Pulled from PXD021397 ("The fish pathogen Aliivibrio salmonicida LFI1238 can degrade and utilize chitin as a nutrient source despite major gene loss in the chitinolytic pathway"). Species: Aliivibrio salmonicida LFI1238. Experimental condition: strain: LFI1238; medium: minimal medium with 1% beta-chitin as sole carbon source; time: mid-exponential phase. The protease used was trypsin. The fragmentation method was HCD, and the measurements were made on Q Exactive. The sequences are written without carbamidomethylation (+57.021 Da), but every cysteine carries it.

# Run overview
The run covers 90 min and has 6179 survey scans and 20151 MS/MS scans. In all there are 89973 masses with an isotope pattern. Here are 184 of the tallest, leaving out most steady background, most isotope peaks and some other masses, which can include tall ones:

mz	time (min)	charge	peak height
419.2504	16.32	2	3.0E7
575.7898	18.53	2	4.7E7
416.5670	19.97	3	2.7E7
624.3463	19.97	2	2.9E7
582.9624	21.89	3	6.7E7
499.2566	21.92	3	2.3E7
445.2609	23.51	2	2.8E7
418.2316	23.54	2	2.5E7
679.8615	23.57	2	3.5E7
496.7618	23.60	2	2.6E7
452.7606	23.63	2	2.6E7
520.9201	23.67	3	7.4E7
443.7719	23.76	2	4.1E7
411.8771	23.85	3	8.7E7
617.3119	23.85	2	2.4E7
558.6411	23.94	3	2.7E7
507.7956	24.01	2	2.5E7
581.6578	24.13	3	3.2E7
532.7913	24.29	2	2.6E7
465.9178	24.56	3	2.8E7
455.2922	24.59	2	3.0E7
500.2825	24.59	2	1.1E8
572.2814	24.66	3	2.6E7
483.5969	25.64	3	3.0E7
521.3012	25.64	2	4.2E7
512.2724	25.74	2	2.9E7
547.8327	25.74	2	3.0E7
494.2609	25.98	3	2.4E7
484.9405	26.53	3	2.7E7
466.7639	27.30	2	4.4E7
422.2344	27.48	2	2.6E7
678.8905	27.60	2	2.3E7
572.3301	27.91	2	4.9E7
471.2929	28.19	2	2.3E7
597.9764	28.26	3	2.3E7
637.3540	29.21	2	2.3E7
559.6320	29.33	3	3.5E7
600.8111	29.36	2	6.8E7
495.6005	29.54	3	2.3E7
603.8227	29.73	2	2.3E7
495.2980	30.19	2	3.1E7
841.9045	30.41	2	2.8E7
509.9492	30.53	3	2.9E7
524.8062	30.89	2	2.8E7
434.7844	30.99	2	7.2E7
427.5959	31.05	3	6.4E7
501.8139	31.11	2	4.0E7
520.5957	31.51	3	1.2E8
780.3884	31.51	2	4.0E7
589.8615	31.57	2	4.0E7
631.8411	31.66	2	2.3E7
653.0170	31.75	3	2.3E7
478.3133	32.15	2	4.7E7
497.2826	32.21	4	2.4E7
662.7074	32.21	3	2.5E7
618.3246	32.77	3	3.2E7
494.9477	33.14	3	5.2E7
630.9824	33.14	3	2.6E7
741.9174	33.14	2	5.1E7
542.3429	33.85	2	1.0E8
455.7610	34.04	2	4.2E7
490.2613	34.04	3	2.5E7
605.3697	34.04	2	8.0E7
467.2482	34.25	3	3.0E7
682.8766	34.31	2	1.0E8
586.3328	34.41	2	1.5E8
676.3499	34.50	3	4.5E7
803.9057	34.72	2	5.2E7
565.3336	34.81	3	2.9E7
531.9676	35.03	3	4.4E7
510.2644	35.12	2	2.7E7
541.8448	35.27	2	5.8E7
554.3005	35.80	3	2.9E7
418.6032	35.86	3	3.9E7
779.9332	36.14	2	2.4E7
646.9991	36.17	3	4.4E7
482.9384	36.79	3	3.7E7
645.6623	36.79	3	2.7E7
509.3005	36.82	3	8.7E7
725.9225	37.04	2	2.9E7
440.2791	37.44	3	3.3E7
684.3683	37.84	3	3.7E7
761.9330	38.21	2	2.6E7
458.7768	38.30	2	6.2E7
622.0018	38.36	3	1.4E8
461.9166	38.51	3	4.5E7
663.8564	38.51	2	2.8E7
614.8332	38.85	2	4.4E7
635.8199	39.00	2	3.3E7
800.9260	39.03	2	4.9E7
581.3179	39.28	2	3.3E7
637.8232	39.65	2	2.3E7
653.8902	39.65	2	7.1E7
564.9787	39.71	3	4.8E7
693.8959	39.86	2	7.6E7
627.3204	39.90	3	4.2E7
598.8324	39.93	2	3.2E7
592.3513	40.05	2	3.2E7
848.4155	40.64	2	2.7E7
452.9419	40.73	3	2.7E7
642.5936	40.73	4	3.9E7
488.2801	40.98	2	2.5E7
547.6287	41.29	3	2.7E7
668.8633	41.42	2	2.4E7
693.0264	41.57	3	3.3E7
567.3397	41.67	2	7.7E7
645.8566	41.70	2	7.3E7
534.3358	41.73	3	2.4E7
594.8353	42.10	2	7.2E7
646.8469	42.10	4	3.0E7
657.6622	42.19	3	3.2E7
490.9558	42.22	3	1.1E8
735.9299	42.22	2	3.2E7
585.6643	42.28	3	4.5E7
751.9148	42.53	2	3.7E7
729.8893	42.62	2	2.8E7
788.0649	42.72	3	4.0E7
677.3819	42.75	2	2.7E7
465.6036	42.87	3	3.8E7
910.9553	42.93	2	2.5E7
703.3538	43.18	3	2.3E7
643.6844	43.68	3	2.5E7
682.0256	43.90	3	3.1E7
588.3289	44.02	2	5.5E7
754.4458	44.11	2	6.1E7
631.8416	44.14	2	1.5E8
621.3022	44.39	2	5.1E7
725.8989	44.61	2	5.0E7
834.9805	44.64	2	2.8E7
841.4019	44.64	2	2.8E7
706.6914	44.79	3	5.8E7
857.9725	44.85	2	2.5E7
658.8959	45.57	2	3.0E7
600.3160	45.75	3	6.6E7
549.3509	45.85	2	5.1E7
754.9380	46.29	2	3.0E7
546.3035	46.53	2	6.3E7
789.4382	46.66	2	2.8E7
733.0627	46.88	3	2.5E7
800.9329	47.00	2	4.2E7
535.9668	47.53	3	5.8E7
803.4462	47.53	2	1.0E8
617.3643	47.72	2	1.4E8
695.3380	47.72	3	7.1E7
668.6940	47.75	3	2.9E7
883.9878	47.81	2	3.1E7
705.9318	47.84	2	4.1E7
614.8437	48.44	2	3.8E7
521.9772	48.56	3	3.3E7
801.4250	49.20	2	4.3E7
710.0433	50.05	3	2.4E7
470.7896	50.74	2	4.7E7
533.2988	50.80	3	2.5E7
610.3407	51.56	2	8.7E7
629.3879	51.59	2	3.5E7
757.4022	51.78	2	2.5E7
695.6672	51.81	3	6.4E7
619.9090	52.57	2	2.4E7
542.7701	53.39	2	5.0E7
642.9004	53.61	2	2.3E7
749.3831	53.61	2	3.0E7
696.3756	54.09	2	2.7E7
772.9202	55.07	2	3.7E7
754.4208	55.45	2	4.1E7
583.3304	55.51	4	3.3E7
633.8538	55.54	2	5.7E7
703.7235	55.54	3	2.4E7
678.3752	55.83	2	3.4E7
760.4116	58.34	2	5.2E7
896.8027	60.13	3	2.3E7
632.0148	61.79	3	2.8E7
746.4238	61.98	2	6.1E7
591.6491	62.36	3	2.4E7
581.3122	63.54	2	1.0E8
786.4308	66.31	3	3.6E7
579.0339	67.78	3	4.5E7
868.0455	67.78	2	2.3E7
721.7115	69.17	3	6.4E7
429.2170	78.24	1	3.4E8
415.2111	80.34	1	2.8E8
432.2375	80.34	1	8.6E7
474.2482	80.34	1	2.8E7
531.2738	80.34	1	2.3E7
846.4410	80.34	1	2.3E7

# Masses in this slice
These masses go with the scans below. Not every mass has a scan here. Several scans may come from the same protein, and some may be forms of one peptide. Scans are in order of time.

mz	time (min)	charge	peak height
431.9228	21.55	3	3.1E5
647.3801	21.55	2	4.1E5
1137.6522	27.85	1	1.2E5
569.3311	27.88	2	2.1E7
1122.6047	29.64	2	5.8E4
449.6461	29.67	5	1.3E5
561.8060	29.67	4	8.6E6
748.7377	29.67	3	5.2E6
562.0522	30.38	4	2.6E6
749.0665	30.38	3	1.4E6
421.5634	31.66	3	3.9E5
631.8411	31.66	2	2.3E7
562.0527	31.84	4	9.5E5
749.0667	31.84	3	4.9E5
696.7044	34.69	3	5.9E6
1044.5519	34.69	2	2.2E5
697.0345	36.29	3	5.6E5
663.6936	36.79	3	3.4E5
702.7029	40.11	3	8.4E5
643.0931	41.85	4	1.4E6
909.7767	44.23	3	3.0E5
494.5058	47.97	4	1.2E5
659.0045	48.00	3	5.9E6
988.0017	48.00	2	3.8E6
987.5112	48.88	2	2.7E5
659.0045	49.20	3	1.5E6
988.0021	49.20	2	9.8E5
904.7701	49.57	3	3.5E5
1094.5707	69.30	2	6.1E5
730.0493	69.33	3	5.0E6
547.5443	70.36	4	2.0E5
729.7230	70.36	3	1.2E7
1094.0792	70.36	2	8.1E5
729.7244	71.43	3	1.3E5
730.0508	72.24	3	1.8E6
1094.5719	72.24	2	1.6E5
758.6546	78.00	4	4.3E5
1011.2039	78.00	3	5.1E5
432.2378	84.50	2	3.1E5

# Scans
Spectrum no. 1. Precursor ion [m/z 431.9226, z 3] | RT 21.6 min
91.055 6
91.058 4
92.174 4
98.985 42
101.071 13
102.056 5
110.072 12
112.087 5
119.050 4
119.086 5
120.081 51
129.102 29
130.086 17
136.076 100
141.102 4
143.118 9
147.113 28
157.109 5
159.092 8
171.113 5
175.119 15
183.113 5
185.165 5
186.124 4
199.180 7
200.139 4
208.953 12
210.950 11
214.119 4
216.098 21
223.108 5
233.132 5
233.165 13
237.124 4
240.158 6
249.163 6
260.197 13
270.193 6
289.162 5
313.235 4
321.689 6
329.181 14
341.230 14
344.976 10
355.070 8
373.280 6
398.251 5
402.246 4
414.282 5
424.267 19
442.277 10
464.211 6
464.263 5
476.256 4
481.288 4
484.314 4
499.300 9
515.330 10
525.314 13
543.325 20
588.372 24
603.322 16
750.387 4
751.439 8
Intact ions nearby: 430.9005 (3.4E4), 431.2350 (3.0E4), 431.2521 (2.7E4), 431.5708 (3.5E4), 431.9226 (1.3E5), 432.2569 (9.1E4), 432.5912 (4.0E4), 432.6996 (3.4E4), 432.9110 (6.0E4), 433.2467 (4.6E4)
Ions assigned: imm Q 101.071 | imm R-17 112.087 | y1-18 129.102 | y1-17 130.086 | imm Y 136.076 | y1 147.113 | y2 260.197 | b2 270.193 | a3 313.235 | int. SQL 329.181 | b3 341.230 | y3 373.280 | a4 414.282 | b4-18 424.267 | b4 442.277 | y4-17 484.314 | a5 515.330 | b5-18 525.314 | b5 543.325 | y5 588.372 | y6 751.439
Best match: RIATTYSQLLK, probability 0.99
Protein: ATP phosphoribosyltransferase (hisG, B6EJ87)

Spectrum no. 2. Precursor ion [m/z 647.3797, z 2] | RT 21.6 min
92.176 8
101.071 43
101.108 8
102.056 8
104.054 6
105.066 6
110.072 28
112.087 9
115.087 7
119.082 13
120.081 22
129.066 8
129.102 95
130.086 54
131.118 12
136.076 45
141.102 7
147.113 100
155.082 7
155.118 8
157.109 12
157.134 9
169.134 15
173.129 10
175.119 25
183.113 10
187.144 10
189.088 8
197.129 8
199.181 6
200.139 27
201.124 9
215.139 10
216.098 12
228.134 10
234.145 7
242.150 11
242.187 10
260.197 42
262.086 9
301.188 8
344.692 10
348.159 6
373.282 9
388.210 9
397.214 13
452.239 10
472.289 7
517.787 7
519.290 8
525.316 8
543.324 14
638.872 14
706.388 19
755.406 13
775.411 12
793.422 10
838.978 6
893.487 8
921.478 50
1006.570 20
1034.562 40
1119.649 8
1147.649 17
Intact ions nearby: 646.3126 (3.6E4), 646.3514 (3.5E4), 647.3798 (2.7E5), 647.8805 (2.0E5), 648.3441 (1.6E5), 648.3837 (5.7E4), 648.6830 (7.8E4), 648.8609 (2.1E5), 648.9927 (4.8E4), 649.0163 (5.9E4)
The same neutral mass as scan 1, at another charge and at about the same time. Recurring here: scan 1's b5, y1, y2 and y3.
Ions assigned: imm Q 101.071 | imm K 101.108 | imm R-17 112.087 | y1-18 129.102 | y1-17 130.086 | imm Y 136.076 | y1 147.113 | int. SQ 216.098 | int. QL 242.150 | y2-18 242.187 | y2 260.197 | b6-18^2 344.692 | y3 373.282 | b7-18^2 388.210 | b7^2 397.214 | b8-18^2 452.239 | b9^2 517.787 | b5-18 525.316 | b5 543.324 | precursor-17^2 638.872 | b6 706.388 | b7-18 775.411 | b7 793.422 | a8 893.487 | b8 921.478 | a9 1006.570 | b9 1034.562 | y10-18 1119.649 | b10 1147.649
Best match: RIATTYSQLLK, probability 0.99
Protein: ATP phosphoribosyltransferase (hisG, B6EJ87)

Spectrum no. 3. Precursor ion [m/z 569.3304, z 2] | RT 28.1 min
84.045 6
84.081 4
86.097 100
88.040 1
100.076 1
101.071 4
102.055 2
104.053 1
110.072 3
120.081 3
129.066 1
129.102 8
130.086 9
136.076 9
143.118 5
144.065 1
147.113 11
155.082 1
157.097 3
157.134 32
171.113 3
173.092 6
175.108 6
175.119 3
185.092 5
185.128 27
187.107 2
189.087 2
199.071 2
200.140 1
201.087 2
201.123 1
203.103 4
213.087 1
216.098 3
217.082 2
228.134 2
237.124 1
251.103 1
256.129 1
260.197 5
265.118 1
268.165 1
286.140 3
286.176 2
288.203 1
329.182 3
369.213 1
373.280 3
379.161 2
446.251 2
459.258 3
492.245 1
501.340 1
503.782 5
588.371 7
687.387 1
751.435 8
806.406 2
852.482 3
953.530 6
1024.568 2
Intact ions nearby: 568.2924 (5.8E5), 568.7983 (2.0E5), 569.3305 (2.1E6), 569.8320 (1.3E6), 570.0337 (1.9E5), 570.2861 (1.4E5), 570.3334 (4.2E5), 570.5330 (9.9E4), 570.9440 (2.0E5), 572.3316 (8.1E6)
Relative to scan 2, the neutral mass is about 156.10 Da lighter. The peaks in common include that scan's y1, y2 and y3.
Ions assigned: imm Q-17 84.045 | imm K-17 84.081 | imm L/I 86.097 | imm Q 101.071 | y1-18 129.102 | y1-17 130.086 | imm Y 136.076 | y1 147.113 | int. AT-18 155.082 | a2 157.134 | int. AT 173.092 | int. TT-28 175.108 | int. TT-18 185.092 | b2 185.128 | int. TT 203.103 | int. SQ 216.098 | int. TY-28 237.124 | int. YS 251.103 | y2 260.197 | int. TY 265.118 | b3-18 268.165 | b3 286.176 | int. SQL 329.182 | b4-18 369.213 | y3 373.280 | int. YSQ 379.161 | int. YSQL 492.245 | y4 501.340 | y9-18^2 503.782 | y5 588.371 | y6 751.435 | y7 852.482 | y8 953.530 | y9 1024.568
Best match: IATTYSQLLK, probability 0.99
Protein: ATP phosphoribosyltransferase (hisG, B6EJ87)

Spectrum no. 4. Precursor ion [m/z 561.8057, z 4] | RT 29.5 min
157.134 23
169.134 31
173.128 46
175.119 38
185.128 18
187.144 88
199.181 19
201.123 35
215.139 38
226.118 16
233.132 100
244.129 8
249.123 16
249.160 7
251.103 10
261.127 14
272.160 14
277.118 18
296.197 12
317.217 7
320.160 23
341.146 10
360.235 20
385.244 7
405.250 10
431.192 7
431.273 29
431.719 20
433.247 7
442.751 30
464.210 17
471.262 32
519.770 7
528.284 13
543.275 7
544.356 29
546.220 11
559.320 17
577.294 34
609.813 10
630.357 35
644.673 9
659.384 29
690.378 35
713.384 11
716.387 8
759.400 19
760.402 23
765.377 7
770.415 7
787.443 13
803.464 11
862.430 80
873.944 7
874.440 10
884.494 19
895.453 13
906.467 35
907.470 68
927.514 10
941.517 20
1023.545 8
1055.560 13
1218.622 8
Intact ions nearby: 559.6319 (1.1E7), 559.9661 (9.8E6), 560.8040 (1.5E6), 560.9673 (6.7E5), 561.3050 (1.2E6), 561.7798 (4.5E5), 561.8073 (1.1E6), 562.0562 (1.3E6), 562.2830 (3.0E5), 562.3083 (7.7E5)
Ions assigned: a2 173.128 | y1 175.119 | b2 201.123 | int. SIA 272.160 | b3-18 296.197 | int. PQD 341.146 | y3 360.235 | b4 385.244 | y4 431.273 | y8^2 442.751 | y9^2 471.262 | y10-17^2 519.770 | y10^2 528.284 | y5 544.356 | y11^2 609.813 | y6 659.384 | y7-17 770.415 | y7 787.443 | y16^2 873.944 | y16^2+i 874.440 | y8 884.494 | b17^2 907.470 | b9 927.514 | y9 941.517 | y10 1055.560 | y11 1218.622
Best match: LSIAIDKDAVYNGPQDLAGKR, probability 0.99
Protein: ATP phosphoribosyltransferase (hisG, B6EJ87)
Probable second peptide in the scan: TLFEAGEVVR [z=2] - b2 215.139 | y5 559.320 | y6 630.357 | y7 759.400 | y8 906.467

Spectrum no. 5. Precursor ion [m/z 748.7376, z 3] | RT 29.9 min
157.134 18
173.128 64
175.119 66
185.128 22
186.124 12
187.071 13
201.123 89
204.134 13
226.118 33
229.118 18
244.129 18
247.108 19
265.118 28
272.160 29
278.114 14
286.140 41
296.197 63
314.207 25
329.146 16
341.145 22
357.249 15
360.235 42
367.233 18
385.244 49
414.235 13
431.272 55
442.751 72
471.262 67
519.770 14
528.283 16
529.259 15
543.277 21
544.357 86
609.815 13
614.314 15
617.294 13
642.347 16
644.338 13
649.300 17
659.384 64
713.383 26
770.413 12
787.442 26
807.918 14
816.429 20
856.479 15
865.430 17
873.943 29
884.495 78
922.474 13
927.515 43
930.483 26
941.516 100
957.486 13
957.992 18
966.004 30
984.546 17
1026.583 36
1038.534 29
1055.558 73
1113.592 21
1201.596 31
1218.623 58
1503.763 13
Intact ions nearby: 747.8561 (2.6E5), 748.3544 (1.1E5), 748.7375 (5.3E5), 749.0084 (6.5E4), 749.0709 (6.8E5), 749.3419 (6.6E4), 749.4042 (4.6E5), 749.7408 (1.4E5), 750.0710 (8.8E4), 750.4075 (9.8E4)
The same neutral mass as scan 4, at another charge and at about the same time. Shared peaks include scan 4's y8^2, y9, y9^2, y10, y10^2, y11, y11^2 and y16^2.
Ions assigned: int. IA-28 157.134 | a2 173.128 | y1 175.119 | int. IA 185.128 | int. GK 186.124 | int. DA 187.071 | b2 201.123 | int. PQ 226.118 | int. ID 229.118 | int. DK 244.129 | int. SIA 272.160 | int. YN 278.114 | int. DAV 286.140 | b3-18 296.197 | b3 314.207 | int. PQD 341.145 | a4 357.249 | y3 360.235 | b4-18 367.233 | b4 385.244 | int. KDAV 414.235 | y4 431.272 | y8^2 442.751 | y9^2 471.262 | y10-17^2 519.770 | y10^2 528.283 | y5 544.357 | y11^2 609.815 | y18^3 644.338 | y6 659.384 | y7-17 770.413 | y7 787.442 | y15-17^2 807.918 | y15^2 816.429 | b8 856.479 | y16-17^2 865.430 | y16^2 873.943 | y8 884.495 | b9 927.515 | y17^2 930.483 | y9 941.516 | y18-17^2 957.486 | y18-17^2+i 957.992 | y18^2 966.004 | b10 1026.583 | y10-17 1038.534 | y10 1055.558 | y11-17 1201.596 | y11 1218.623 | y14 1503.763
Best match: LSIAIDKDAVYNGPQDLAGKR, probability 0.99
Protein: ATP phosphoribosyltransferase (hisG, B6EJ87)

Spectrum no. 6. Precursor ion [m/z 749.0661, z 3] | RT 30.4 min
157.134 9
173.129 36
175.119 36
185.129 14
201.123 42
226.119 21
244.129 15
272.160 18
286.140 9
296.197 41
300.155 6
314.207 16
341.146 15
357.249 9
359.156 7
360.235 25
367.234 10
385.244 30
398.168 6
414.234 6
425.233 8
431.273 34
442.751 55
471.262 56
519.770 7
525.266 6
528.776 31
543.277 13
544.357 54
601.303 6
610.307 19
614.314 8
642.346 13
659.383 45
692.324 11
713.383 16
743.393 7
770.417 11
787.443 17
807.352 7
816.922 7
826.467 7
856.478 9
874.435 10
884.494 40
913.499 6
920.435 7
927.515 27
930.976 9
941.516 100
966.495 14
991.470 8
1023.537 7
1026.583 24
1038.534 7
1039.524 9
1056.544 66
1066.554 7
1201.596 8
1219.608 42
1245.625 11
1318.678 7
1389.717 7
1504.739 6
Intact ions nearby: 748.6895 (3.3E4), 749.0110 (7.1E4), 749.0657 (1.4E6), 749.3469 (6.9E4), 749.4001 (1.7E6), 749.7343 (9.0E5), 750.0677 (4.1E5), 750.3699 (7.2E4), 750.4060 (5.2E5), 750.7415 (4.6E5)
Relative to scan 4, this peptide measures about 0.98 Da heavier. Shared peaks include scan 4's y4, y5, y6, y7, y8, y8^2, y9 and y9^2. Moved by the same mass, divided by the ion's charge: that scan's y10 to 1056.544, y10^2 to 528.776, y11 to 1219.608, y11^2 to 610.307, y16^2 to 874.435.
Ions assigned: int. IA-28 157.134 | a2 173.129 | y1 175.119 | int. IA 185.129 | b2 201.123 | int. PQ 226.119 | int. DK 244.129 | int. SIA 272.160 | int. DAV 286.140 | b3-18 296.197 | int. AID 300.155 | b3 314.207 | int. PQD 341.146 | a4 357.249 | int. DKD 359.156 | y3 360.235 | b4-18 367.234 | b4 385.244 | int. N[Deamidated]GPQ 398.168 | int. KDAV 414.234 | y4 431.273 | y8^2 442.751 | y9^2 471.262 | y10-18^2 519.770 | int. PQDLA 525.266 | y10^2 528.776 | y5 544.357 | y11-18^2 601.303 | y11^2 610.307 | y6 659.383 | precursor-17^3 743.393 | y7-17 770.417 | y7 787.443 | y15^2 816.922 | b8 856.478 | y16^2 874.435 | y8 884.494 | b9 927.515 | y17^2 930.976 | y9 941.516 | y18^2 966.495 | b10 1026.583 | y10-18 1038.534 | y10-17 1039.524 | y10 1056.544 | y20^2 1066.554 | y11-18 1201.596 | y11 1219.608 | y12 1318.678 | y13 1389.717 | y14 1504.739
Best match: LSIAIDKDAVYN[Deamidated]GPQDLAGKR, probability 0.99
Protein: ATP phosphoribosyltransferase (hisG, B6EJ87)

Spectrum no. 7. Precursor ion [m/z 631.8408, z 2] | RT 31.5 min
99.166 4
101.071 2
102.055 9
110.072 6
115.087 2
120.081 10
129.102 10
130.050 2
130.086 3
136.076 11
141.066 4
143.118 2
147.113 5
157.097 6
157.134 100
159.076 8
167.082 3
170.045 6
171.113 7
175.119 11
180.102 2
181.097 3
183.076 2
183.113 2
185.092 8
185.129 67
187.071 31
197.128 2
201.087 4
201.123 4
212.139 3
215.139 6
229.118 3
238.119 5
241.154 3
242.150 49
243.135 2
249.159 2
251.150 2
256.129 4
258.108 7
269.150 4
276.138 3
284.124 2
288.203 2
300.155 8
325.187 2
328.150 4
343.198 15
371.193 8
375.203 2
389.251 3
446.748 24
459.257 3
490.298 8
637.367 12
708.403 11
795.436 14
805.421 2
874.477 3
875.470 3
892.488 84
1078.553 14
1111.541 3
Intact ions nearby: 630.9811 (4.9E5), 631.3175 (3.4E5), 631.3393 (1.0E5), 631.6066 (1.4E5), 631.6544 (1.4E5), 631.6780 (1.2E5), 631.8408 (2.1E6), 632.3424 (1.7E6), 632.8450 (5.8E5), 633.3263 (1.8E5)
Ions assigned: imm E 102.055 | imm F 120.081 | int. SA-18 141.066 | int. LG-28 143.118 | int. PS-28 157.097 | a2 157.134 | int. SA 159.076 | int. PS-18 167.082 | int. LG 171.113 | y1 175.119 | int. PS 185.092 | b2 185.129 | int. GE 187.071 | int. TL-18 197.128 | int. TL 215.139 | int. PSA-18 238.119 | b3 242.150 | int. PSA 256.129 | int. GEP 284.124 | y2 288.203 | int. LGE 300.155 | a4 343.198 | b4 371.193 | y3 389.251 | y8^2 446.748 | y4 490.298 | y5 637.367 | y6 708.403 | y7 795.436 | y8-18 874.477 | y8-17 875.470 | y8 892.488 | y10 1078.553
Best match: ALGEPSAFTTLR, probability 0.99
Protein: ATP phosphoribosyltransferase (hisG, B6EJ87)

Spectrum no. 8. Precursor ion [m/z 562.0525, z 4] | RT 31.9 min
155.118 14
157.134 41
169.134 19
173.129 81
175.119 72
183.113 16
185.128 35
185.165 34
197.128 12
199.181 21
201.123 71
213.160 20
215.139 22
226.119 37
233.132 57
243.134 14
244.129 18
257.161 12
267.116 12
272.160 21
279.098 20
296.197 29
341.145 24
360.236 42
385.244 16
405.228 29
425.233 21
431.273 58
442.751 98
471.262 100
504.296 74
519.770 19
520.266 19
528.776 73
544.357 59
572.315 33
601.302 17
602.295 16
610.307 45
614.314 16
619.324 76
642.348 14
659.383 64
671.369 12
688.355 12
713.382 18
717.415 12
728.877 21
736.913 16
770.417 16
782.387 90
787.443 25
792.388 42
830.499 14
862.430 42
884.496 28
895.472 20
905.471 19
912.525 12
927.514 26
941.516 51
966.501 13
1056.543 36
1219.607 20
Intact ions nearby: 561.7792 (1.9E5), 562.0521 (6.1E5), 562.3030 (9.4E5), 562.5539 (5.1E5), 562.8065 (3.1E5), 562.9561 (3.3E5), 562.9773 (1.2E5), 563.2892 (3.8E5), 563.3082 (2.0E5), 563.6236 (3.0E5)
The same neutral mass as scan 6, in a different charge state, but 2 min later. Shared peaks include scan 6's y8^2, y9, y9^2, y10, y10^2, y11, y11^2 and y18^2.
Ions assigned: int. IA-28 157.134 | a2 173.129 | y1 175.119 | b2-18 183.113 | int. IA 185.128 | b2 201.123 | int. PQ 226.119 | int. DK 244.129 | int. AGK 257.161 | int. SIA 272.160 | int. YN[Deamidated] 279.098 | b3-18 296.197 | int. PQD 341.145 | y3 360.236 | b4 385.244 | y4 431.273 | y8^2 442.751 | y9^2 471.262 | y10-18^2 519.770 | y10-17^2 520.266 | y10^2 528.776 | y5 544.357 | y11-18^2 601.302 | y11^2 610.307 | y6 659.383 | y7-17 770.417 | y7 787.443 | y8 884.496 | b9 927.514 | y9 941.516 | y18^2 966.501 | y10 1056.543 | y11 1219.607
Best match: LSIAIDKDAVYN[Deamidated]GPQDLAGKR, probability 0.99
Protein: ATP phosphoribosyltransferase (hisG, B6EJ87)

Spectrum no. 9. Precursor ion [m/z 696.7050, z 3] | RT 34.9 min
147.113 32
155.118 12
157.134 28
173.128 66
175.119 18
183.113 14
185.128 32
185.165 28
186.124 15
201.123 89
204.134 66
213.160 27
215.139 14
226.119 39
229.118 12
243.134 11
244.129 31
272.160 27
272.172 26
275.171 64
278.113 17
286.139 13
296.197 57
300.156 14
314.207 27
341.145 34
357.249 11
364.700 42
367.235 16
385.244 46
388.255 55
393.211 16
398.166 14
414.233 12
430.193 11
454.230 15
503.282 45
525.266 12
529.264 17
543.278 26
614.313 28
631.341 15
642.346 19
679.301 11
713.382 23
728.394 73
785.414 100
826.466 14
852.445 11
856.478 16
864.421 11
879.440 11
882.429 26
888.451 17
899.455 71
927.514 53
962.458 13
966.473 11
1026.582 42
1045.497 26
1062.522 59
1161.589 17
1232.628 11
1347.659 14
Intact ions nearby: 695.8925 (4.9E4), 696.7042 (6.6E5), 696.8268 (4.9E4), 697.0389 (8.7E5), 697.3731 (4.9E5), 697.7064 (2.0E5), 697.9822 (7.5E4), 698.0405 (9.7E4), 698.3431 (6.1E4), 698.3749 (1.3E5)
Relative to scan 5, this peptide measures about 156.10 Da lighter. Shared peaks include that scan's b2, b3, b4, b8, b9 and b10. Shifted by that mass: that scan's y3 to 204.134 (y2 here), y4 to 275.171 (y3 here), y5 to 388.255 (y4 here), y6 to 503.282 (y5 here), y7 to 631.341 (y6 here).
Ions assigned: y1 147.113 | int. IA-28 157.134 | a2 173.128 | b2-18 183.113 | int. IA 185.128 | y2-18 186.124 | b2 201.123 | y2 204.134 | int. PQ 226.119 | int. ID 229.118 | int. DK 244.129 | int. SIA 272.160 | y3 275.171 | int. YN 278.113 | int. DAV 286.139 | b3-18 296.197 | int. AID 300.156 | b3 314.207 | int. PQD 341.145 | a4 357.249 | y7^2 364.700 | b4-18 367.235 | b4 385.244 | y4 388.255 | y8^2 393.211 | int. GPQD 398.166 | int. KDAV 414.233 | int. DKDA 430.193 | int. PQDL 454.230 | y5 503.282 | int. PQDLA 525.266 | y6-17 614.313 | y6 631.341 | y7 728.394 | y8 785.414 | b8 856.478 | y17-17^2 879.440 | y9-17 882.429 | y9 899.455 | b9 927.514 | b10 1026.582 | y10-17 1045.497 | y10 1062.522 | y11 1161.589 | y12 1232.628 | y13 1347.659
Best match: LSIAIDKDAVYNGPQDLAGK, probability 0.99
Protein: ATP phosphoribosyltransferase (hisG, B6EJ87)

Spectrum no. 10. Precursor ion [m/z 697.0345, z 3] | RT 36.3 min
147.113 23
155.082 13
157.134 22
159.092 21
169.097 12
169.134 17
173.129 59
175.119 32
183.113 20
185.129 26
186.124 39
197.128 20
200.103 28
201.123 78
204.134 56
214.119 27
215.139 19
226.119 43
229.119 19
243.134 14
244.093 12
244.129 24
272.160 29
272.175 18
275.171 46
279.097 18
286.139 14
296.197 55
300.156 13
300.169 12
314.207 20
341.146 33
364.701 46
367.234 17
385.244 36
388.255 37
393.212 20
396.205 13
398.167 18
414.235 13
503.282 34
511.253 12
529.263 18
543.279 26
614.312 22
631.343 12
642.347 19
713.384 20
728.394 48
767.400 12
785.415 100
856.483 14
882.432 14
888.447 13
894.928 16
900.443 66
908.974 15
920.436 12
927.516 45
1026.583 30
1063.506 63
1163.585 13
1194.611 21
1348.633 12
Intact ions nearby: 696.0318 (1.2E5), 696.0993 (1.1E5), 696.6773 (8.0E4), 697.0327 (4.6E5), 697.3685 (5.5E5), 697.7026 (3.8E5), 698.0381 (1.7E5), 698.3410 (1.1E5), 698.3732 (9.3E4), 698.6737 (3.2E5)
Against scan 9, this peptide measures about 0.99 Da heavier. The peaks in common include that scan's y3, y4, y5, y6, y7, y7^2, y8 and y8^2. Moved by the same mass: scan 9's y9 to 900.443, y10 to 1063.506, y13 to 1348.633.
Ions assigned: y1 147.113 | int. GP 155.082 | int. IA-28 157.134 | a2 173.129 | b2-18 183.113 | int. IA 185.129 | y2-18 186.124 | b2 201.123 | y2 204.134 | int. PQ 226.119 | int. ID 229.119 | int. QD 244.093 | int. DK 244.129 | int. SIA 272.160 | y3 275.171 | int. YN[Deamidated] 279.097 | int. DAV 286.139 | b3-18 296.197 | int. AID 300.156 | b3 314.207 | int. PQD 341.146 | y7^2 364.701 | b4-18 367.234 | b4 385.244 | y4 388.255 | y8^2 393.212 | int. N[Deamidated]GPQ 398.167 | int. KDAV 414.235 | y5 503.282 | y6-17 614.312 | y6 631.343 | y7 728.394 | y8-18 767.400 | y8 785.415 | b8 856.483 | y9-18 882.432 | y17^2 888.447 | y9 900.443 | b9 927.516 | b10 1026.583 | y10 1063.506 | y13 1348.633
Best match: LSIAIDKDAVYN[Deamidated]GPQDLAGK, probability 0.99
Protein: ATP phosphoribosyltransferase (hisG, B6EJ87)

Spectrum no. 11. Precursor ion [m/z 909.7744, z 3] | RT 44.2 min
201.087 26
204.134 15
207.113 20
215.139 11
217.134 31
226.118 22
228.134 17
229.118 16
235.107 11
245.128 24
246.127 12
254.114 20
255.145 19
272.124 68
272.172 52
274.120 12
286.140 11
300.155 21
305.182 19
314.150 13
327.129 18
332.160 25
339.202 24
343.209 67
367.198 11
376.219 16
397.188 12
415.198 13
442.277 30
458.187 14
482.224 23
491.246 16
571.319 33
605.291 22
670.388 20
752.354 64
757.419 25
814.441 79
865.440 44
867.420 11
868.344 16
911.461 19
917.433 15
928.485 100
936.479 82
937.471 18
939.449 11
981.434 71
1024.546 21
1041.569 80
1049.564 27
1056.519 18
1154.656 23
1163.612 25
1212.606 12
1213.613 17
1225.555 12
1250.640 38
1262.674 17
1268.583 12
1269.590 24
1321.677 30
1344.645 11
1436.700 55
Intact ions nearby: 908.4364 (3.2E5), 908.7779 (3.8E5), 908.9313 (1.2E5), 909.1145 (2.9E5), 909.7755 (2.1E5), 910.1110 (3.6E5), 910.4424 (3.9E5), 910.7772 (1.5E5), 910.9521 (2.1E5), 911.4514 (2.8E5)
Ions assigned: a2 207.113 | int. PF-28 217.134 | int. NI 228.134 | int. VE 229.118 | b2 235.107 | int. PF 245.128 | int. CI-28 246.127 | y2-17 255.145 | y2 272.172 | int. CI 274.120 | int. EVA 300.155 | int. PFS-18 314.150 | int. PFS 332.160 | y3 343.209 | y4 442.277 | y5 571.319 | y6 670.388 | y7 757.419 | y8 814.441 | y16-17^2 865.440 | b7 868.344 | y9-17 911.461 | b8-64 917.433 | y9 928.485 | b8 981.434 | y10-17 1024.546 | y10 1041.569 | y11 1154.656 | b10 1225.555 | b23-17^2 1268.583
Best match: SFM[Oxidation]DEKNIPFSTCILNGSVEVAPR, probability 0.99
Protein: ATP phosphoribosyltransferase (hisG, B6EJ87)

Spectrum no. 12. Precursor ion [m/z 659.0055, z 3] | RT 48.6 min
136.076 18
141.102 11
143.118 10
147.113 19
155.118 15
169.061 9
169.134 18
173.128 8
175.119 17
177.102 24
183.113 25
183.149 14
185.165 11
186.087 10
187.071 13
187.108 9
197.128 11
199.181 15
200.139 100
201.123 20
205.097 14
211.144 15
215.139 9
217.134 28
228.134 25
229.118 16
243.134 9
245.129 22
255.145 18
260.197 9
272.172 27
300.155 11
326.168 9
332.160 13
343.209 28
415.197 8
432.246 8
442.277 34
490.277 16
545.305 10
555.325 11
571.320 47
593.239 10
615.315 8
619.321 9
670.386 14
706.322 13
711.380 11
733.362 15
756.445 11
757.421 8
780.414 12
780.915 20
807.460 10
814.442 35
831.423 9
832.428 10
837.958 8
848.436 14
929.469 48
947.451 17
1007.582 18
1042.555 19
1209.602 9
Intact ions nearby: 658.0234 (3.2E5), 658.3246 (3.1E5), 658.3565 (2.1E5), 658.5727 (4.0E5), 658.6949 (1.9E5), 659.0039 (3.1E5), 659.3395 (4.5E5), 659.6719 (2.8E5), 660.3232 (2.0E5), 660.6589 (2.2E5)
Compared with scan 11, this peptide measures about 752.31 Da lighter. The peaks in common include scan 11's y2, y3, y4, y5, y6, y7 and y8.
Ions assigned: y1 175.119 | a2 200.139 | b2 228.134 | y2-17 255.145 | y2 272.172 | int. EVA 300.155 | int. PFS 332.160 | y3 343.209 | y4 442.277 | y5 571.320 | int. PFSTC 593.239 | y6 670.386 | int. PFSTCI 706.322 | y7 757.421 | y8 814.442 | y9 929.469 | y10 1042.555
Best match: NIPFSTCILN[Deamidated]GSVEVAPR, probability 0.99
Protein: ATP phosphoribosyltransferase (hisG, B6EJ87)

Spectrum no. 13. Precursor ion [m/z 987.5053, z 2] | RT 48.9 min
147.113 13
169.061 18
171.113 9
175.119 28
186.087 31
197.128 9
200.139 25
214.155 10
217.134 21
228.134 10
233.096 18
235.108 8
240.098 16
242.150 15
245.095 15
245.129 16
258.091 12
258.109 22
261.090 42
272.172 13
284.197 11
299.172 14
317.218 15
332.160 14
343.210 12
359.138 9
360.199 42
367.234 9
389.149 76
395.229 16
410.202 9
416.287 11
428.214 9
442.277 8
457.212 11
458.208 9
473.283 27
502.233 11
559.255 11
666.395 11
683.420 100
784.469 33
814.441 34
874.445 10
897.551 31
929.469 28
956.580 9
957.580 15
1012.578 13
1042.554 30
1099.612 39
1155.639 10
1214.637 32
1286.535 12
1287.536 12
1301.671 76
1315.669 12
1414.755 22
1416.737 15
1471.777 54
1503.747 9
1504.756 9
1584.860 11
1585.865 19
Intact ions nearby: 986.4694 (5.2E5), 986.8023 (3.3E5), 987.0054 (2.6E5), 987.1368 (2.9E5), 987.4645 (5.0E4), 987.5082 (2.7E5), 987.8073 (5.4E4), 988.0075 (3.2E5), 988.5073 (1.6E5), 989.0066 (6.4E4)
Ions assigned: int. LG 171.113 | y1 175.119 | int. GQ 186.087 | int. QL-28 214.155 | a2 233.096 | int. EQ-18 240.098 | int. QL 242.150 | int. EQ 258.109 | b2 261.090 | int. LGL 284.197 | int. QLG 299.172 | y3 360.199 | b3 389.149 | int. EQLG 428.214 | y4 473.283 | b4 502.233 | b5 559.255 | y6-17 666.395 | y6 683.420 | y7 784.469 | y8 897.551 | y9 1012.578 | y10 1099.612 | y11 1214.637 | y12 1301.671 | y13 1414.755 | y14 1471.777 | y15 1584.860 | y15+i 1585.865
Best match: MEQLGLSDSDLTPILGQR via the M+1 peak, probability 0.90
Protein: DNA-binding protein (VSAL_I1284, B6EK19)

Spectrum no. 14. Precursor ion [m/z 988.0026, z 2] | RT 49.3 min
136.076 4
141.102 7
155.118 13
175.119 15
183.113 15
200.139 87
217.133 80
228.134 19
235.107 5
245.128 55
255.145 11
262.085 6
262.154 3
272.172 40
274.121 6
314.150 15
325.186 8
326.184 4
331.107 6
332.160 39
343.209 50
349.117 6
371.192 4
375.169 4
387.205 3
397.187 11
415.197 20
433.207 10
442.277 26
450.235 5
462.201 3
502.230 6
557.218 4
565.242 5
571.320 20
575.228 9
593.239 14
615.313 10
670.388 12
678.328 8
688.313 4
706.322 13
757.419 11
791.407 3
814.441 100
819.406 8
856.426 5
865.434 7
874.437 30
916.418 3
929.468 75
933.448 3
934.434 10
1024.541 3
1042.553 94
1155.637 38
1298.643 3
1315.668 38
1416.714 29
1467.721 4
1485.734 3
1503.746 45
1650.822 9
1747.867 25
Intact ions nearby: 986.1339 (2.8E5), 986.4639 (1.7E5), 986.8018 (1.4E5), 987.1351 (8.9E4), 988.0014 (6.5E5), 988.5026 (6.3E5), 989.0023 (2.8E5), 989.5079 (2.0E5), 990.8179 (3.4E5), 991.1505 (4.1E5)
The same neutral mass as scan 12, at another charge. The peaks in common include scan 12's y3, y4, y5, y6, y7, y8, y9 and y10.
Ions assigned: y1 175.119 | a2 200.139 | int. PF-28 217.133 | b2 228.134 | int. FS 235.107 | int. PF 245.128 | y2-17 255.145 | int. TC 262.085 | y2 272.172 | int. CI 274.121 | int. PFS-18 314.150 | b3 325.186 | y3-17 326.184 | int. STC-18 331.107 | int. PFS 332.160 | y3 343.209 | int. STC 349.117 | int. TCI 375.169 | int. CIL 387.205 | int. PFST 433.207 | y4 442.277 | int. STCI 462.201 | int. CILN[Deamidated] 502.230 | y5 571.320 | int. PFSTC 593.239 | y6 670.388 | int. PFSTCI 706.322 | y7 757.419 | y8 814.441 | y16-18^2 865.434 | y16^2 874.437 | b8-17 916.418 | y9 929.468 | b8 933.448 | y10-18 1024.541 | y10 1042.553 | y11 1155.637 | y12-17 1298.643 | y12 1315.668 | y13 1416.714 | y14-18 1485.734 | y14 1503.746 | y15 1650.822 | y16 1747.867
Best match: NIPFSTCILN[Deamidated]GSVEVAPR, probability 0.99
Protein: ATP phosphoribosyltransferase (hisG, B6EJ87)

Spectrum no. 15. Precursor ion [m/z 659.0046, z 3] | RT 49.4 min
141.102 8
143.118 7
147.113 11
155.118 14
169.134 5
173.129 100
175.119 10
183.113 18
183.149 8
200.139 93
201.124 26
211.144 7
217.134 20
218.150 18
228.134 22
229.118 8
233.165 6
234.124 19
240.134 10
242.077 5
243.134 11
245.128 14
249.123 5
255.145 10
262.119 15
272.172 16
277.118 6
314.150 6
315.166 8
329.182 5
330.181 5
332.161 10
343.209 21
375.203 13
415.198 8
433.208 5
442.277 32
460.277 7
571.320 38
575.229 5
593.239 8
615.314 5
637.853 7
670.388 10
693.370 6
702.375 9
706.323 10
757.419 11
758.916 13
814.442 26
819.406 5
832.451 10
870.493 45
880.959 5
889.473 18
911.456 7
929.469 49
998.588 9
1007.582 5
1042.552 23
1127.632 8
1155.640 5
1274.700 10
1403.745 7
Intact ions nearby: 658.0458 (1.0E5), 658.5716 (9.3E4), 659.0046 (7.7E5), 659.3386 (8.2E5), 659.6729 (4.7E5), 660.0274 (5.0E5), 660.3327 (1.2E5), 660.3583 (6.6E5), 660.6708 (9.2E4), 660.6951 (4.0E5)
Same neutral mass as scan 14, in a different charge state and at about the same time. Recurring here: scan 14's y4, y5, y6, y7, y8, y9, y10 and y11.
Ions assigned: y1 175.119 | a2 200.139 | b2 228.134 | y2-17 255.145 | y2 272.172 | int. PFS-18 314.150 | int. PFS 332.161 | y3 343.209 | int. PFST 433.208 | y4 442.277 | y5 571.320 | int. PFSTC 593.239 | y6 670.388 | int. PFSTCI 706.323 | y7 757.419 | y8 814.442 | y9-18 911.456 | y9 929.469 | y10 1042.552 | y11 1155.640
Best match: NIPFSTCILN[Deamidated]GSVEVAPR, probability 0.99
Protein: ATP phosphoribosyltransferase (hisG, B6EJ87)

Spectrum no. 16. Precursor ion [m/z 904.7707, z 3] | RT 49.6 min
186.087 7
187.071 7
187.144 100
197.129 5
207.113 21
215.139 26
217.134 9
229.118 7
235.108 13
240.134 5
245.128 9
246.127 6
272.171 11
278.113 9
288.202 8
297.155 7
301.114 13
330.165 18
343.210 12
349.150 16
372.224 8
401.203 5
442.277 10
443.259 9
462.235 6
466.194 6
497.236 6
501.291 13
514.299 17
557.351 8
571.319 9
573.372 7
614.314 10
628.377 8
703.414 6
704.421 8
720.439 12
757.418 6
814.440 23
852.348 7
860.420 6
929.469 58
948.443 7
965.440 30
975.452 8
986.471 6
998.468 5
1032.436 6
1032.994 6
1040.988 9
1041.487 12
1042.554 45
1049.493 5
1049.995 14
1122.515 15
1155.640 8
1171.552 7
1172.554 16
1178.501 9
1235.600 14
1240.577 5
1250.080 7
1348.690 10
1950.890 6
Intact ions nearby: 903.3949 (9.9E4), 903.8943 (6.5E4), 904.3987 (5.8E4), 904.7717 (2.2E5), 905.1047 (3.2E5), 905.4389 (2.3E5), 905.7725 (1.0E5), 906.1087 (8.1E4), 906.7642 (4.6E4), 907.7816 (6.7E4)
Relative to scan 12, the neutral mass is about 737.30 Da heavier. Recurring here: scan 12's y2, y3, y4, y5, y7, y8, y9 and y10. Moved by the same mass: that scan's b2 to 965.440 (b8 here).
Ions assigned: a2 207.113 | b2 235.108 | y2 272.171 | y3 343.210 | y4 442.277 | y5 571.319 | y7 757.418 | y8 814.440 | b7 852.348 | y9 929.469 | b8 965.440 | y10 1042.554 | y11 1155.640
Best match: SFMDEKNIPFSTCILN[Deamidated]GSVEVAPR, probability 0.99
Protein: ATP phosphoribosyltransferase (hisG, B6EJ87)

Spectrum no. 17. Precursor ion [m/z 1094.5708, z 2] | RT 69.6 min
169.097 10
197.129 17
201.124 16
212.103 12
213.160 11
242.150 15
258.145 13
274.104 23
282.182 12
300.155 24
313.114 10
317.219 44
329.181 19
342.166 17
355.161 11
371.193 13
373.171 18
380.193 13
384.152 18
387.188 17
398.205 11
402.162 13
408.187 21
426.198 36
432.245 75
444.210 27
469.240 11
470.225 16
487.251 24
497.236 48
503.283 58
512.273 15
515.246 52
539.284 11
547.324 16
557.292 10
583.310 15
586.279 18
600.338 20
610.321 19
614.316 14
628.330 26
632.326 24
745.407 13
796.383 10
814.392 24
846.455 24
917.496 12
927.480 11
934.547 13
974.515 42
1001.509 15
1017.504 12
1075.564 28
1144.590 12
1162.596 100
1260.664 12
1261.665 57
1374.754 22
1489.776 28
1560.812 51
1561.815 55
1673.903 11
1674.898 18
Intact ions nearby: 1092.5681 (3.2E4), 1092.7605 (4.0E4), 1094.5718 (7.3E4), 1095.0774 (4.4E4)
Ions assigned: int. LS 201.124 | int. LV 213.160 | b3 242.150 | int. GLS 258.145 | int. SDA 274.104 | int. DAI 300.155 | y3 317.219 | b4 329.181 | int. DAIA 371.193 | int. GLSD 373.171 | int. LSDA 387.188 | b5-18 426.198 | y4 432.245 | b5 444.210 | a6 487.251 | b6-18 497.236 | y5 503.283 | b6 515.246 | a7 600.338 | b7-18 610.321 | y6-18 614.316 | b7 628.330 | y6 632.326 | y7 745.407 | b9-18 796.383 | b9 814.392 | y8 846.455 | y9 917.496 | b10 927.480 | y10 974.515 | y11 1075.564 | y12-18 1144.590 | y12 1162.596 | y13 1261.665 | y14 1374.754 | y15 1489.776 | y16 1560.812 | y16+i 1561.815 | y17 1673.903 | y17+i 1674.898
Best match: AGLSDAIADLVSTGATLEAN[Deamidated]GLK, probability 0.99
Protein: ATP phosphoribosyltransferase (hisG, B6EJ87)

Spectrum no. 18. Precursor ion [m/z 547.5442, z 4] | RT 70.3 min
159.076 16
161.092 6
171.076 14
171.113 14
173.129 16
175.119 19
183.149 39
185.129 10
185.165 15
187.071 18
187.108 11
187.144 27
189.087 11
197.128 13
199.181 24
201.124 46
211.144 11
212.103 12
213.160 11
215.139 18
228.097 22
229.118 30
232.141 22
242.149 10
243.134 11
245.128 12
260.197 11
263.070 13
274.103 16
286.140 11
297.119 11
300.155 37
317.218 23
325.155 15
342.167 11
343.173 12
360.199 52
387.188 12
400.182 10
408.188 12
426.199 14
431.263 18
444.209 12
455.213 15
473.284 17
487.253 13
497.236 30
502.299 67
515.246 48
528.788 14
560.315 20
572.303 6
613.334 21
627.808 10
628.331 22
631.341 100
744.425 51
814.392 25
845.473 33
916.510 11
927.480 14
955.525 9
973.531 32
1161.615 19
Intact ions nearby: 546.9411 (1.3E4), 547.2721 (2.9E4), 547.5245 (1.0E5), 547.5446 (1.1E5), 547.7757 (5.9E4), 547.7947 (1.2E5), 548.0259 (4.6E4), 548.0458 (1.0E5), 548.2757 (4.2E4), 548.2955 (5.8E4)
Compared with scan 17, this peptide measures about 0.98 Da lighter. Shared peaks include that scan's b3, b5, b6, b7, b9, b10 and y3. Shifted by that mass: scan 17's y4 to 431.263, y5 to 502.299, y6 to 631.341, y7 to 744.425, y8 to 845.473.
Ions assigned: int. TG 159.076 | int. ST-28 161.092 | int. ST-18 171.076 | int. GL 171.113 | int. LS-28 173.129 | int. AI 185.129 | int. LV-28 185.165 | int. DA 187.071 | int. VS 187.108 | int. TL-28 187.144 | int. ST 189.087 | int. TL-18 197.128 | int. LS 201.124 | int. LV 213.160 | int. TL 215.139 | int. DL 229.118 | b3 242.149 | int. LE 243.134 | y2 260.197 | int. SDA 274.103 | int. DAI 300.155 | y3 317.218 | int. LSDA 387.188 | b5-18 426.199 | y4 431.263 | b5 444.209 | a6 487.253 | b6-18 497.236 | y5 502.299 | b6 515.246 | y11-18^2 528.788 | y12-18^2 572.303 | y6-18 613.334 | b7 628.331 | y6 631.341 | y7 744.425 | b9 814.392 | y8 845.473 | y9 916.510 | b10 927.480 | y10-18 955.525 | y10 973.531 | y12 1161.615
Best match: AGLSDAIADLVSTGATLEANGLK, probability 0.99
Protein: ATP phosphoribosyltransferase (hisG, B6EJ87)

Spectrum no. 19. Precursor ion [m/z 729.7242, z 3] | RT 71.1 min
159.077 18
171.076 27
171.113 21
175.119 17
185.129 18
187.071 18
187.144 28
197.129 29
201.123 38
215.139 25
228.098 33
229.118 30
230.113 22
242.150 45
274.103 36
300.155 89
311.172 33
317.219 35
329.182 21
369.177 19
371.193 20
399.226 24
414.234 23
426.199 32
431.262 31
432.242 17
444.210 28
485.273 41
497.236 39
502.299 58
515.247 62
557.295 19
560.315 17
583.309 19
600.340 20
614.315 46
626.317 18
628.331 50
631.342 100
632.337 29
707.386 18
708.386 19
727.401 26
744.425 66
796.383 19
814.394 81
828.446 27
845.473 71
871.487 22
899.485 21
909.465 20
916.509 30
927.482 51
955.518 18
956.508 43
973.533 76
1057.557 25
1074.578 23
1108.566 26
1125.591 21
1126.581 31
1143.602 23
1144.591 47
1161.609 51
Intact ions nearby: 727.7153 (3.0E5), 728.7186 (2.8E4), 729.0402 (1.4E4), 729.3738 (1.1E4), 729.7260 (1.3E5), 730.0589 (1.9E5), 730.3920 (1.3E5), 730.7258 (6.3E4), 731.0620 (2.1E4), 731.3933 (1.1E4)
The same neutral mass as scan 18, in a different charge state. Shared peaks include that scan's y4, y5, y6, y7, y8, y9, y10 and y12.
Ions assigned: int. TG 159.077 | int. GL 171.113 | int. AI 185.129 | int. DA 187.071 | int. TL-28 187.144 | int. TL-18 197.129 | int. LS 201.123 | int. TL 215.139 | int. DL 229.118 | int. TGA 230.113 | b3 242.150 | int. SDA 274.103 | int. DAI 300.155 | b4-18 311.172 | y3 317.219 | b4 329.182 | int. DAIA 371.193 | int. ADLV 399.226 | y4-17 414.234 | b5-18 426.199 | y4 431.262 | b5 444.210 | y5-17 485.273 | b6-18 497.236 | y5 502.299 | b6 515.247 | a7 600.340 | y6-17 614.315 | b7 628.331 | y6 631.342 | y7-17 727.401 | y7 744.425 | b9-18 796.383 | b9 814.394 | y8-17 828.446 | y8 845.473 | y9-17 899.485 | b10-18 909.465 | y9 916.509 | b10 927.482 | y10-18 955.518 | y10-17 956.508 | y10 973.533 | y11-17 1057.557 | y11 1074.578 | y12-18 1143.602 | y12-17 1144.591 | y12 1161.609
Best match: AGLSDAIADLVSTGATLEANGLK, probability 0.99
Protein: ATP phosphoribosyltransferase (hisG, B6EJ87)

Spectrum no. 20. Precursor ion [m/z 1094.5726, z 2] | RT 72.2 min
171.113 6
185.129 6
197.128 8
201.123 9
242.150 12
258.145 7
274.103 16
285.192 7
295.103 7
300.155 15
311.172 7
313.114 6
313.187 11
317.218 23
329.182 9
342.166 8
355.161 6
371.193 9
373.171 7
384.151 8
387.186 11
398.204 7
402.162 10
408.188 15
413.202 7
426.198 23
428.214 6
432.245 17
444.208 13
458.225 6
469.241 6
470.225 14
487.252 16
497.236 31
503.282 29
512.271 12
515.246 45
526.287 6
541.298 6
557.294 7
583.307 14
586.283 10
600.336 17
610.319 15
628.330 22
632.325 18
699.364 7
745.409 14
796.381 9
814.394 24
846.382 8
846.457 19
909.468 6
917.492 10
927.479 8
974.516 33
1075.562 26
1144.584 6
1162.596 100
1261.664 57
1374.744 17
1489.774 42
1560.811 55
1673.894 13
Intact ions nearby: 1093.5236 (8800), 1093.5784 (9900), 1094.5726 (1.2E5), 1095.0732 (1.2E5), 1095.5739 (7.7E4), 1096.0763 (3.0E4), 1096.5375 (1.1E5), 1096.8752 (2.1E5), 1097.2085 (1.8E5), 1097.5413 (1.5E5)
Same precursor as scan 17, but 3 min later. Recurring here: scan 17's y10, y11, y12, y13, y14, y15, y16 and y17.
Ions assigned: int. GL 171.113 | int. AI 185.129 | int. LS 201.123 | b3 242.150 | int. GLS 258.145 | int. SDA 274.103 | int. DAI 300.155 | b4-18 311.172 | y3 317.218 | b4 329.182 | int. DAIA 371.193 | int. GLSD 373.171 | int. LSDA 387.186 | b5-18 426.198 | y4 432.245 | b5 444.208 | a6 487.252 | b6-18 497.236 | y5 503.282 | b6 515.246 | a7 600.336 | b7-18 610.319 | b7 628.330 | y6 632.325 | b8 699.364 | y7 745.409 | b9-18 796.381 | b9 814.394 | y8 846.457 | b10-18 909.468 | y9 917.492 | b10 927.479 | y10 974.516 | y11 1075.562 | y12-18 1144.584 | y12 1162.596 | y13 1261.664 | y14 1374.744 | y15 1489.774 | y16 1560.811 | y17 1673.894
Best match: AGLSDAIADLVSTGATLEAN[Deamidated]GLK, probability 0.99
Protein: ATP phosphoribosyltransferase (hisG, B6EJ87)

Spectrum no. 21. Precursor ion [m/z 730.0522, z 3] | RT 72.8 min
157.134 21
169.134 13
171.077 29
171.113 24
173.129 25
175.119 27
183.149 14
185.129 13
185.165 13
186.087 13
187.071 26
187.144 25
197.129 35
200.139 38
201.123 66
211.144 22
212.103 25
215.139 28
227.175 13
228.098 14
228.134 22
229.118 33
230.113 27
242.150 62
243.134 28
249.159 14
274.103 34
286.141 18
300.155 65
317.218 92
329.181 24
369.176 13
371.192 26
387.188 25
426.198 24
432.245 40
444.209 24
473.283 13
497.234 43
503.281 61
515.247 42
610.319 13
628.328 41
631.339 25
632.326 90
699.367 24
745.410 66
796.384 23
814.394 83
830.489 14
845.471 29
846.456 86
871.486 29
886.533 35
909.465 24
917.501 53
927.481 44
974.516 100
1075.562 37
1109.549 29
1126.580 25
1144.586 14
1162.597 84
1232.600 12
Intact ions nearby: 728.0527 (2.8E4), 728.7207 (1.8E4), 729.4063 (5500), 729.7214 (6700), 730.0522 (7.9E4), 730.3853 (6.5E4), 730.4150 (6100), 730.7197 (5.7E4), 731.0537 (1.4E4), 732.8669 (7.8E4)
The same neutral mass as scan 20, in a different charge state. The peaks in common include that scan's y5, y6, y7, y8, y9, y10, y11 and y12.
Ions assigned: int. AI-28 157.134 | int. GL 171.113 | int. LS-28 173.129 | int. AI 185.129 | int. DA 187.071 | int. TL-28 187.144 | int. TL-18 197.129 | int. LS 201.123 | int. TGA-18 212.103 | int. TL 215.139 | int. DL 229.118 | int. TGA 230.113 | b3 242.150 | int. LE 243.134 | int. SDA 274.103 | int. N[Deamidated]GL 286.141 | int. DAI 300.155 | y3 317.218 | b4 329.181 | int. DAIA 371.192 | int. LSDA 387.188 | b5-18 426.198 | y4 432.245 | b5 444.209 | b6-18 497.234 | y5 503.281 | b6 515.247 | b7-18 610.319 | b7 628.328 | y13^2 631.339 | y6 632.326 | b8 699.367 | y7 745.410 | b9-18 796.384 | b9 814.394 | y8 846.456 | b10-18 909.465 | y9 917.501 | b10 927.481 | y10 974.516 | y11 1075.562 | y12-18 1144.586 | y12 1162.597
Best match: AGLSDAIADLVSTGATLEAN[Deamidated]GLK, probability 0.99
Protein: ATP phosphoribosyltransferase (hisG, B6EJ87)

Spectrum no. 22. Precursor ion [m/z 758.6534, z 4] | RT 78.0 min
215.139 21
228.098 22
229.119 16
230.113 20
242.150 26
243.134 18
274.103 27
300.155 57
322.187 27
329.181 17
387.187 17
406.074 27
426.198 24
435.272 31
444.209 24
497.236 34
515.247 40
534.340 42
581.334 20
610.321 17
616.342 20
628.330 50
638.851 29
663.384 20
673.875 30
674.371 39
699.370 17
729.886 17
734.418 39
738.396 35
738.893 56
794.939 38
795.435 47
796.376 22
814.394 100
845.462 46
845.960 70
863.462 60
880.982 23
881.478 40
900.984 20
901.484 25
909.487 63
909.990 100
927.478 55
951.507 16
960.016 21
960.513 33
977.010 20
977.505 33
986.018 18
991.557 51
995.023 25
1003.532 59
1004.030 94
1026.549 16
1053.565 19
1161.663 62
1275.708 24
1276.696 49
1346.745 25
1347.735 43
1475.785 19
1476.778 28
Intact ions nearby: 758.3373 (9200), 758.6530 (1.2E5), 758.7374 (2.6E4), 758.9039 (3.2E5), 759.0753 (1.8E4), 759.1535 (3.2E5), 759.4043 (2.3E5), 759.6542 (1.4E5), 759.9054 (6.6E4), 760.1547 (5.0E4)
Compared with scan 19, the neutral mass is about 844.43 Da heavier. The peaks in common include that scan's b3, b4, b5, b6, b7, b9 and b10. Moved by the same mass: scan 19's y3 to 1161.663 (y10 here), y4 to 1275.708 (y11 here), y5 to 1346.745 (y12 here), y6 to 1475.785 (y13 here).
Ions assigned: int. TL 215.139 | int. DL 229.119 | int. TGA 230.113 | b3 242.150 | int. LE 243.134 | int. SDA 274.103 | int. DAI 300.155 | y2 322.187 | b4 329.181 | int. LSDA 387.187 | b5-18 426.198 | y3 435.272 | b5 444.209 | b6-18 497.236 | b6 515.247 | y4 534.340 | y10^2 581.334 | b7-18 610.321 | b7 628.330 | y5 663.384 | y12^2 673.875 | y12^2+i 674.371 | b8 699.370 | y13-17^2 729.886 | y6 734.418 | y13^2 738.396 | y13^2+i 738.893 | y14^2 794.939 | y14^2+i 795.435 | b9 814.394 | y15^2 845.462 | y15^2+i 845.960 | y7 863.462 | y16^2 880.982 | y16^2+i 881.478 | y17-17^2 900.984 | y17-17^2+i 901.484 | y17^2 909.487 | y17^2+i 909.990 | b10 927.478 | y18-17^2 951.507 | y18^2 960.016 | y18^2+i 960.513 | y8 991.557 | y19-17^2 995.023 | y19^2 1003.532 | y19^2+i 1004.030 | b11 1026.549 | y10 1161.663 | y11 1275.708 | y12 1346.745 | y13 1475.785 | y13+i 1476.778
Best match: AGLSDAIADLVSTGATLEANGLKEAEVIFR, probability 0.99
Protein: ATP phosphoribosyltransferase (hisG, B6EJ87)

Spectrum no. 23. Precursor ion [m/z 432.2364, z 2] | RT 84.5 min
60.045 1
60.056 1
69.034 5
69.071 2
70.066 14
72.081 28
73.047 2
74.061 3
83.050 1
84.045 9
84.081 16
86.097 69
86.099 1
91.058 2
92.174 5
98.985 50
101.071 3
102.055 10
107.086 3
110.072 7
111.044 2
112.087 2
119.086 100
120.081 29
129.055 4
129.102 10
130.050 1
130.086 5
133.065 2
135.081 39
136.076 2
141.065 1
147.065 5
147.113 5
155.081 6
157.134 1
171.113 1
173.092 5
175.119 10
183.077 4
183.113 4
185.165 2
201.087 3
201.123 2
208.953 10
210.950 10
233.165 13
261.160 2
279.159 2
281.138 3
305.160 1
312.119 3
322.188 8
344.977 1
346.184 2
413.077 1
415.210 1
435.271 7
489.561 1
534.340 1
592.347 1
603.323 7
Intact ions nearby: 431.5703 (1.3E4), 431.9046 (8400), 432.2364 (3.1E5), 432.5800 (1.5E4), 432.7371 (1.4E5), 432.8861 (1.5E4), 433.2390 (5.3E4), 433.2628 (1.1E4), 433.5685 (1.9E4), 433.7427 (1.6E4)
Against scan 22, the neutral mass is about 2168.13 Da lighter. The peaks in common include scan 22's y2, y3 and y4.
Ions assigned: imm V 72.081 | imm E-18 84.045 | imm L/I 86.097 | a1 102.055 | imm R-17 112.087 | imm F 120.081 | a2 173.092 | y1 175.119 | b2-18 183.077 | b2 201.087 | y2-17 305.160 | b3-18 312.119 | y2 322.188 | y3 435.271 | y4 534.340
Best match: EAEVIFR, probability 0.99
Protein: ATP phosphoribosyltransferase (hisG, B6EJ87)

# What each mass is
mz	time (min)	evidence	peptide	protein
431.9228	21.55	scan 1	RIATTYSQLLK	hisG
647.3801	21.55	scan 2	RIATTYSQLLK	hisG
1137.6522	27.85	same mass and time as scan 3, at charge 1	IATTYSQLLK	hisG
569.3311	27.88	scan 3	IATTYSQLLK	hisG
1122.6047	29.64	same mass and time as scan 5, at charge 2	LSIAIDKDAVYNGPQDLAGKR	hisG
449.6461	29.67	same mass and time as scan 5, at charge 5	LSIAIDKDAVYNGPQDLAGKR	hisG
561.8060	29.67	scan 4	LSIAIDKDAVYNGPQDLAGKR	hisG
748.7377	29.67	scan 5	LSIAIDKDAVYNGPQDLAGKR	hisG
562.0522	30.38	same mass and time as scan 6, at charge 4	LSIAIDKDAVYN[Deamidated]GPQDLAGKR	hisG
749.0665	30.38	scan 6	LSIAIDKDAVYN[Deamidated]GPQDLAGKR	hisG
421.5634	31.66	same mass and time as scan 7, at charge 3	ALGEPSAFTTLR	hisG
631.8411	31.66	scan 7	ALGEPSAFTTLR	hisG
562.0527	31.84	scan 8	LSIAIDKDAVYN[Deamidated]GPQDLAGKR	hisG
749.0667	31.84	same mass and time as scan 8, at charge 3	LSIAIDKDAVYN[Deamidated]GPQDLAGKR	hisG
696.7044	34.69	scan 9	LSIAIDKDAVYNGPQDLAGK	hisG
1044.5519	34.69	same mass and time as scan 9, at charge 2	LSIAIDKDAVYNGPQDLAGK	hisG
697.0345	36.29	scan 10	LSIAIDKDAVYN[Deamidated]GPQDLAGK	hisG
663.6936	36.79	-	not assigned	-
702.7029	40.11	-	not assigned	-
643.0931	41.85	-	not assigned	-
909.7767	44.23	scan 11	SFM[Oxidation]DEKNIPFSTCILNGSVEVAPR	hisG
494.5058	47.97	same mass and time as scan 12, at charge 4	NIPFSTCILN[Deamidated]GSVEVAPR	hisG
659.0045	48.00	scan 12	NIPFSTCILN[Deamidated]GSVEVAPR	hisG
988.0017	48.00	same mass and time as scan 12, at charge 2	NIPFSTCILN[Deamidated]GSVEVAPR	hisG
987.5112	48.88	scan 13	MEQLGLSDSDLTPILGQR via the M+1 peak	DNA-binding protein (B6EK19)
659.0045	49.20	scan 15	NIPFSTCILN[Deamidated]GSVEVAPR	hisG
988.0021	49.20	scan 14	NIPFSTCILN[Deamidated]GSVEVAPR	hisG
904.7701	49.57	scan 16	SFMDEKNIPFSTCILN[Deamidated]GSVEVAPR	hisG
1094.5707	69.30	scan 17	AGLSDAIADLVSTGATLEAN[Deamidated]GLK	hisG
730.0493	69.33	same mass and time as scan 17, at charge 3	AGLSDAIADLVSTGATLEAN[Deamidated]GLK	hisG
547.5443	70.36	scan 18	AGLSDAIADLVSTGATLEANGLK	hisG
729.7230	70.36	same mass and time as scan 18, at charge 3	AGLSDAIADLVSTGATLEANGLK	hisG
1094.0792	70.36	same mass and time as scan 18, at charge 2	AGLSDAIADLVSTGATLEANGLK	hisG
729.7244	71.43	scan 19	AGLSDAIADLVSTGATLEANGLK	hisG
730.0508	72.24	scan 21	AGLSDAIADLVSTGATLEAN[Deamidated]GLK	hisG
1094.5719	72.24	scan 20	AGLSDAIADLVSTGATLEAN[Deamidated]GLK	hisG
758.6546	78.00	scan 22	AGLSDAIADLVSTGATLEANGLKEAEVIFR	hisG
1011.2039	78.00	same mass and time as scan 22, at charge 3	AGLSDAIADLVSTGATLEANGLKEAEVIFR	hisG
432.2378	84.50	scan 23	EAEVIFR	hisG

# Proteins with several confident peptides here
- Scans 1, 2, 3, 4, 5, 6, 7, 8, 9, 10, 11, 12, 14, 15, 16, 17, 18, 19, 20, 21, 22 and 23: 10 peptides of ATP phosphoribosyltransferase (hisG, B6EJ87). These scans cover residues 85-96 and 105-189 of its 298 residues.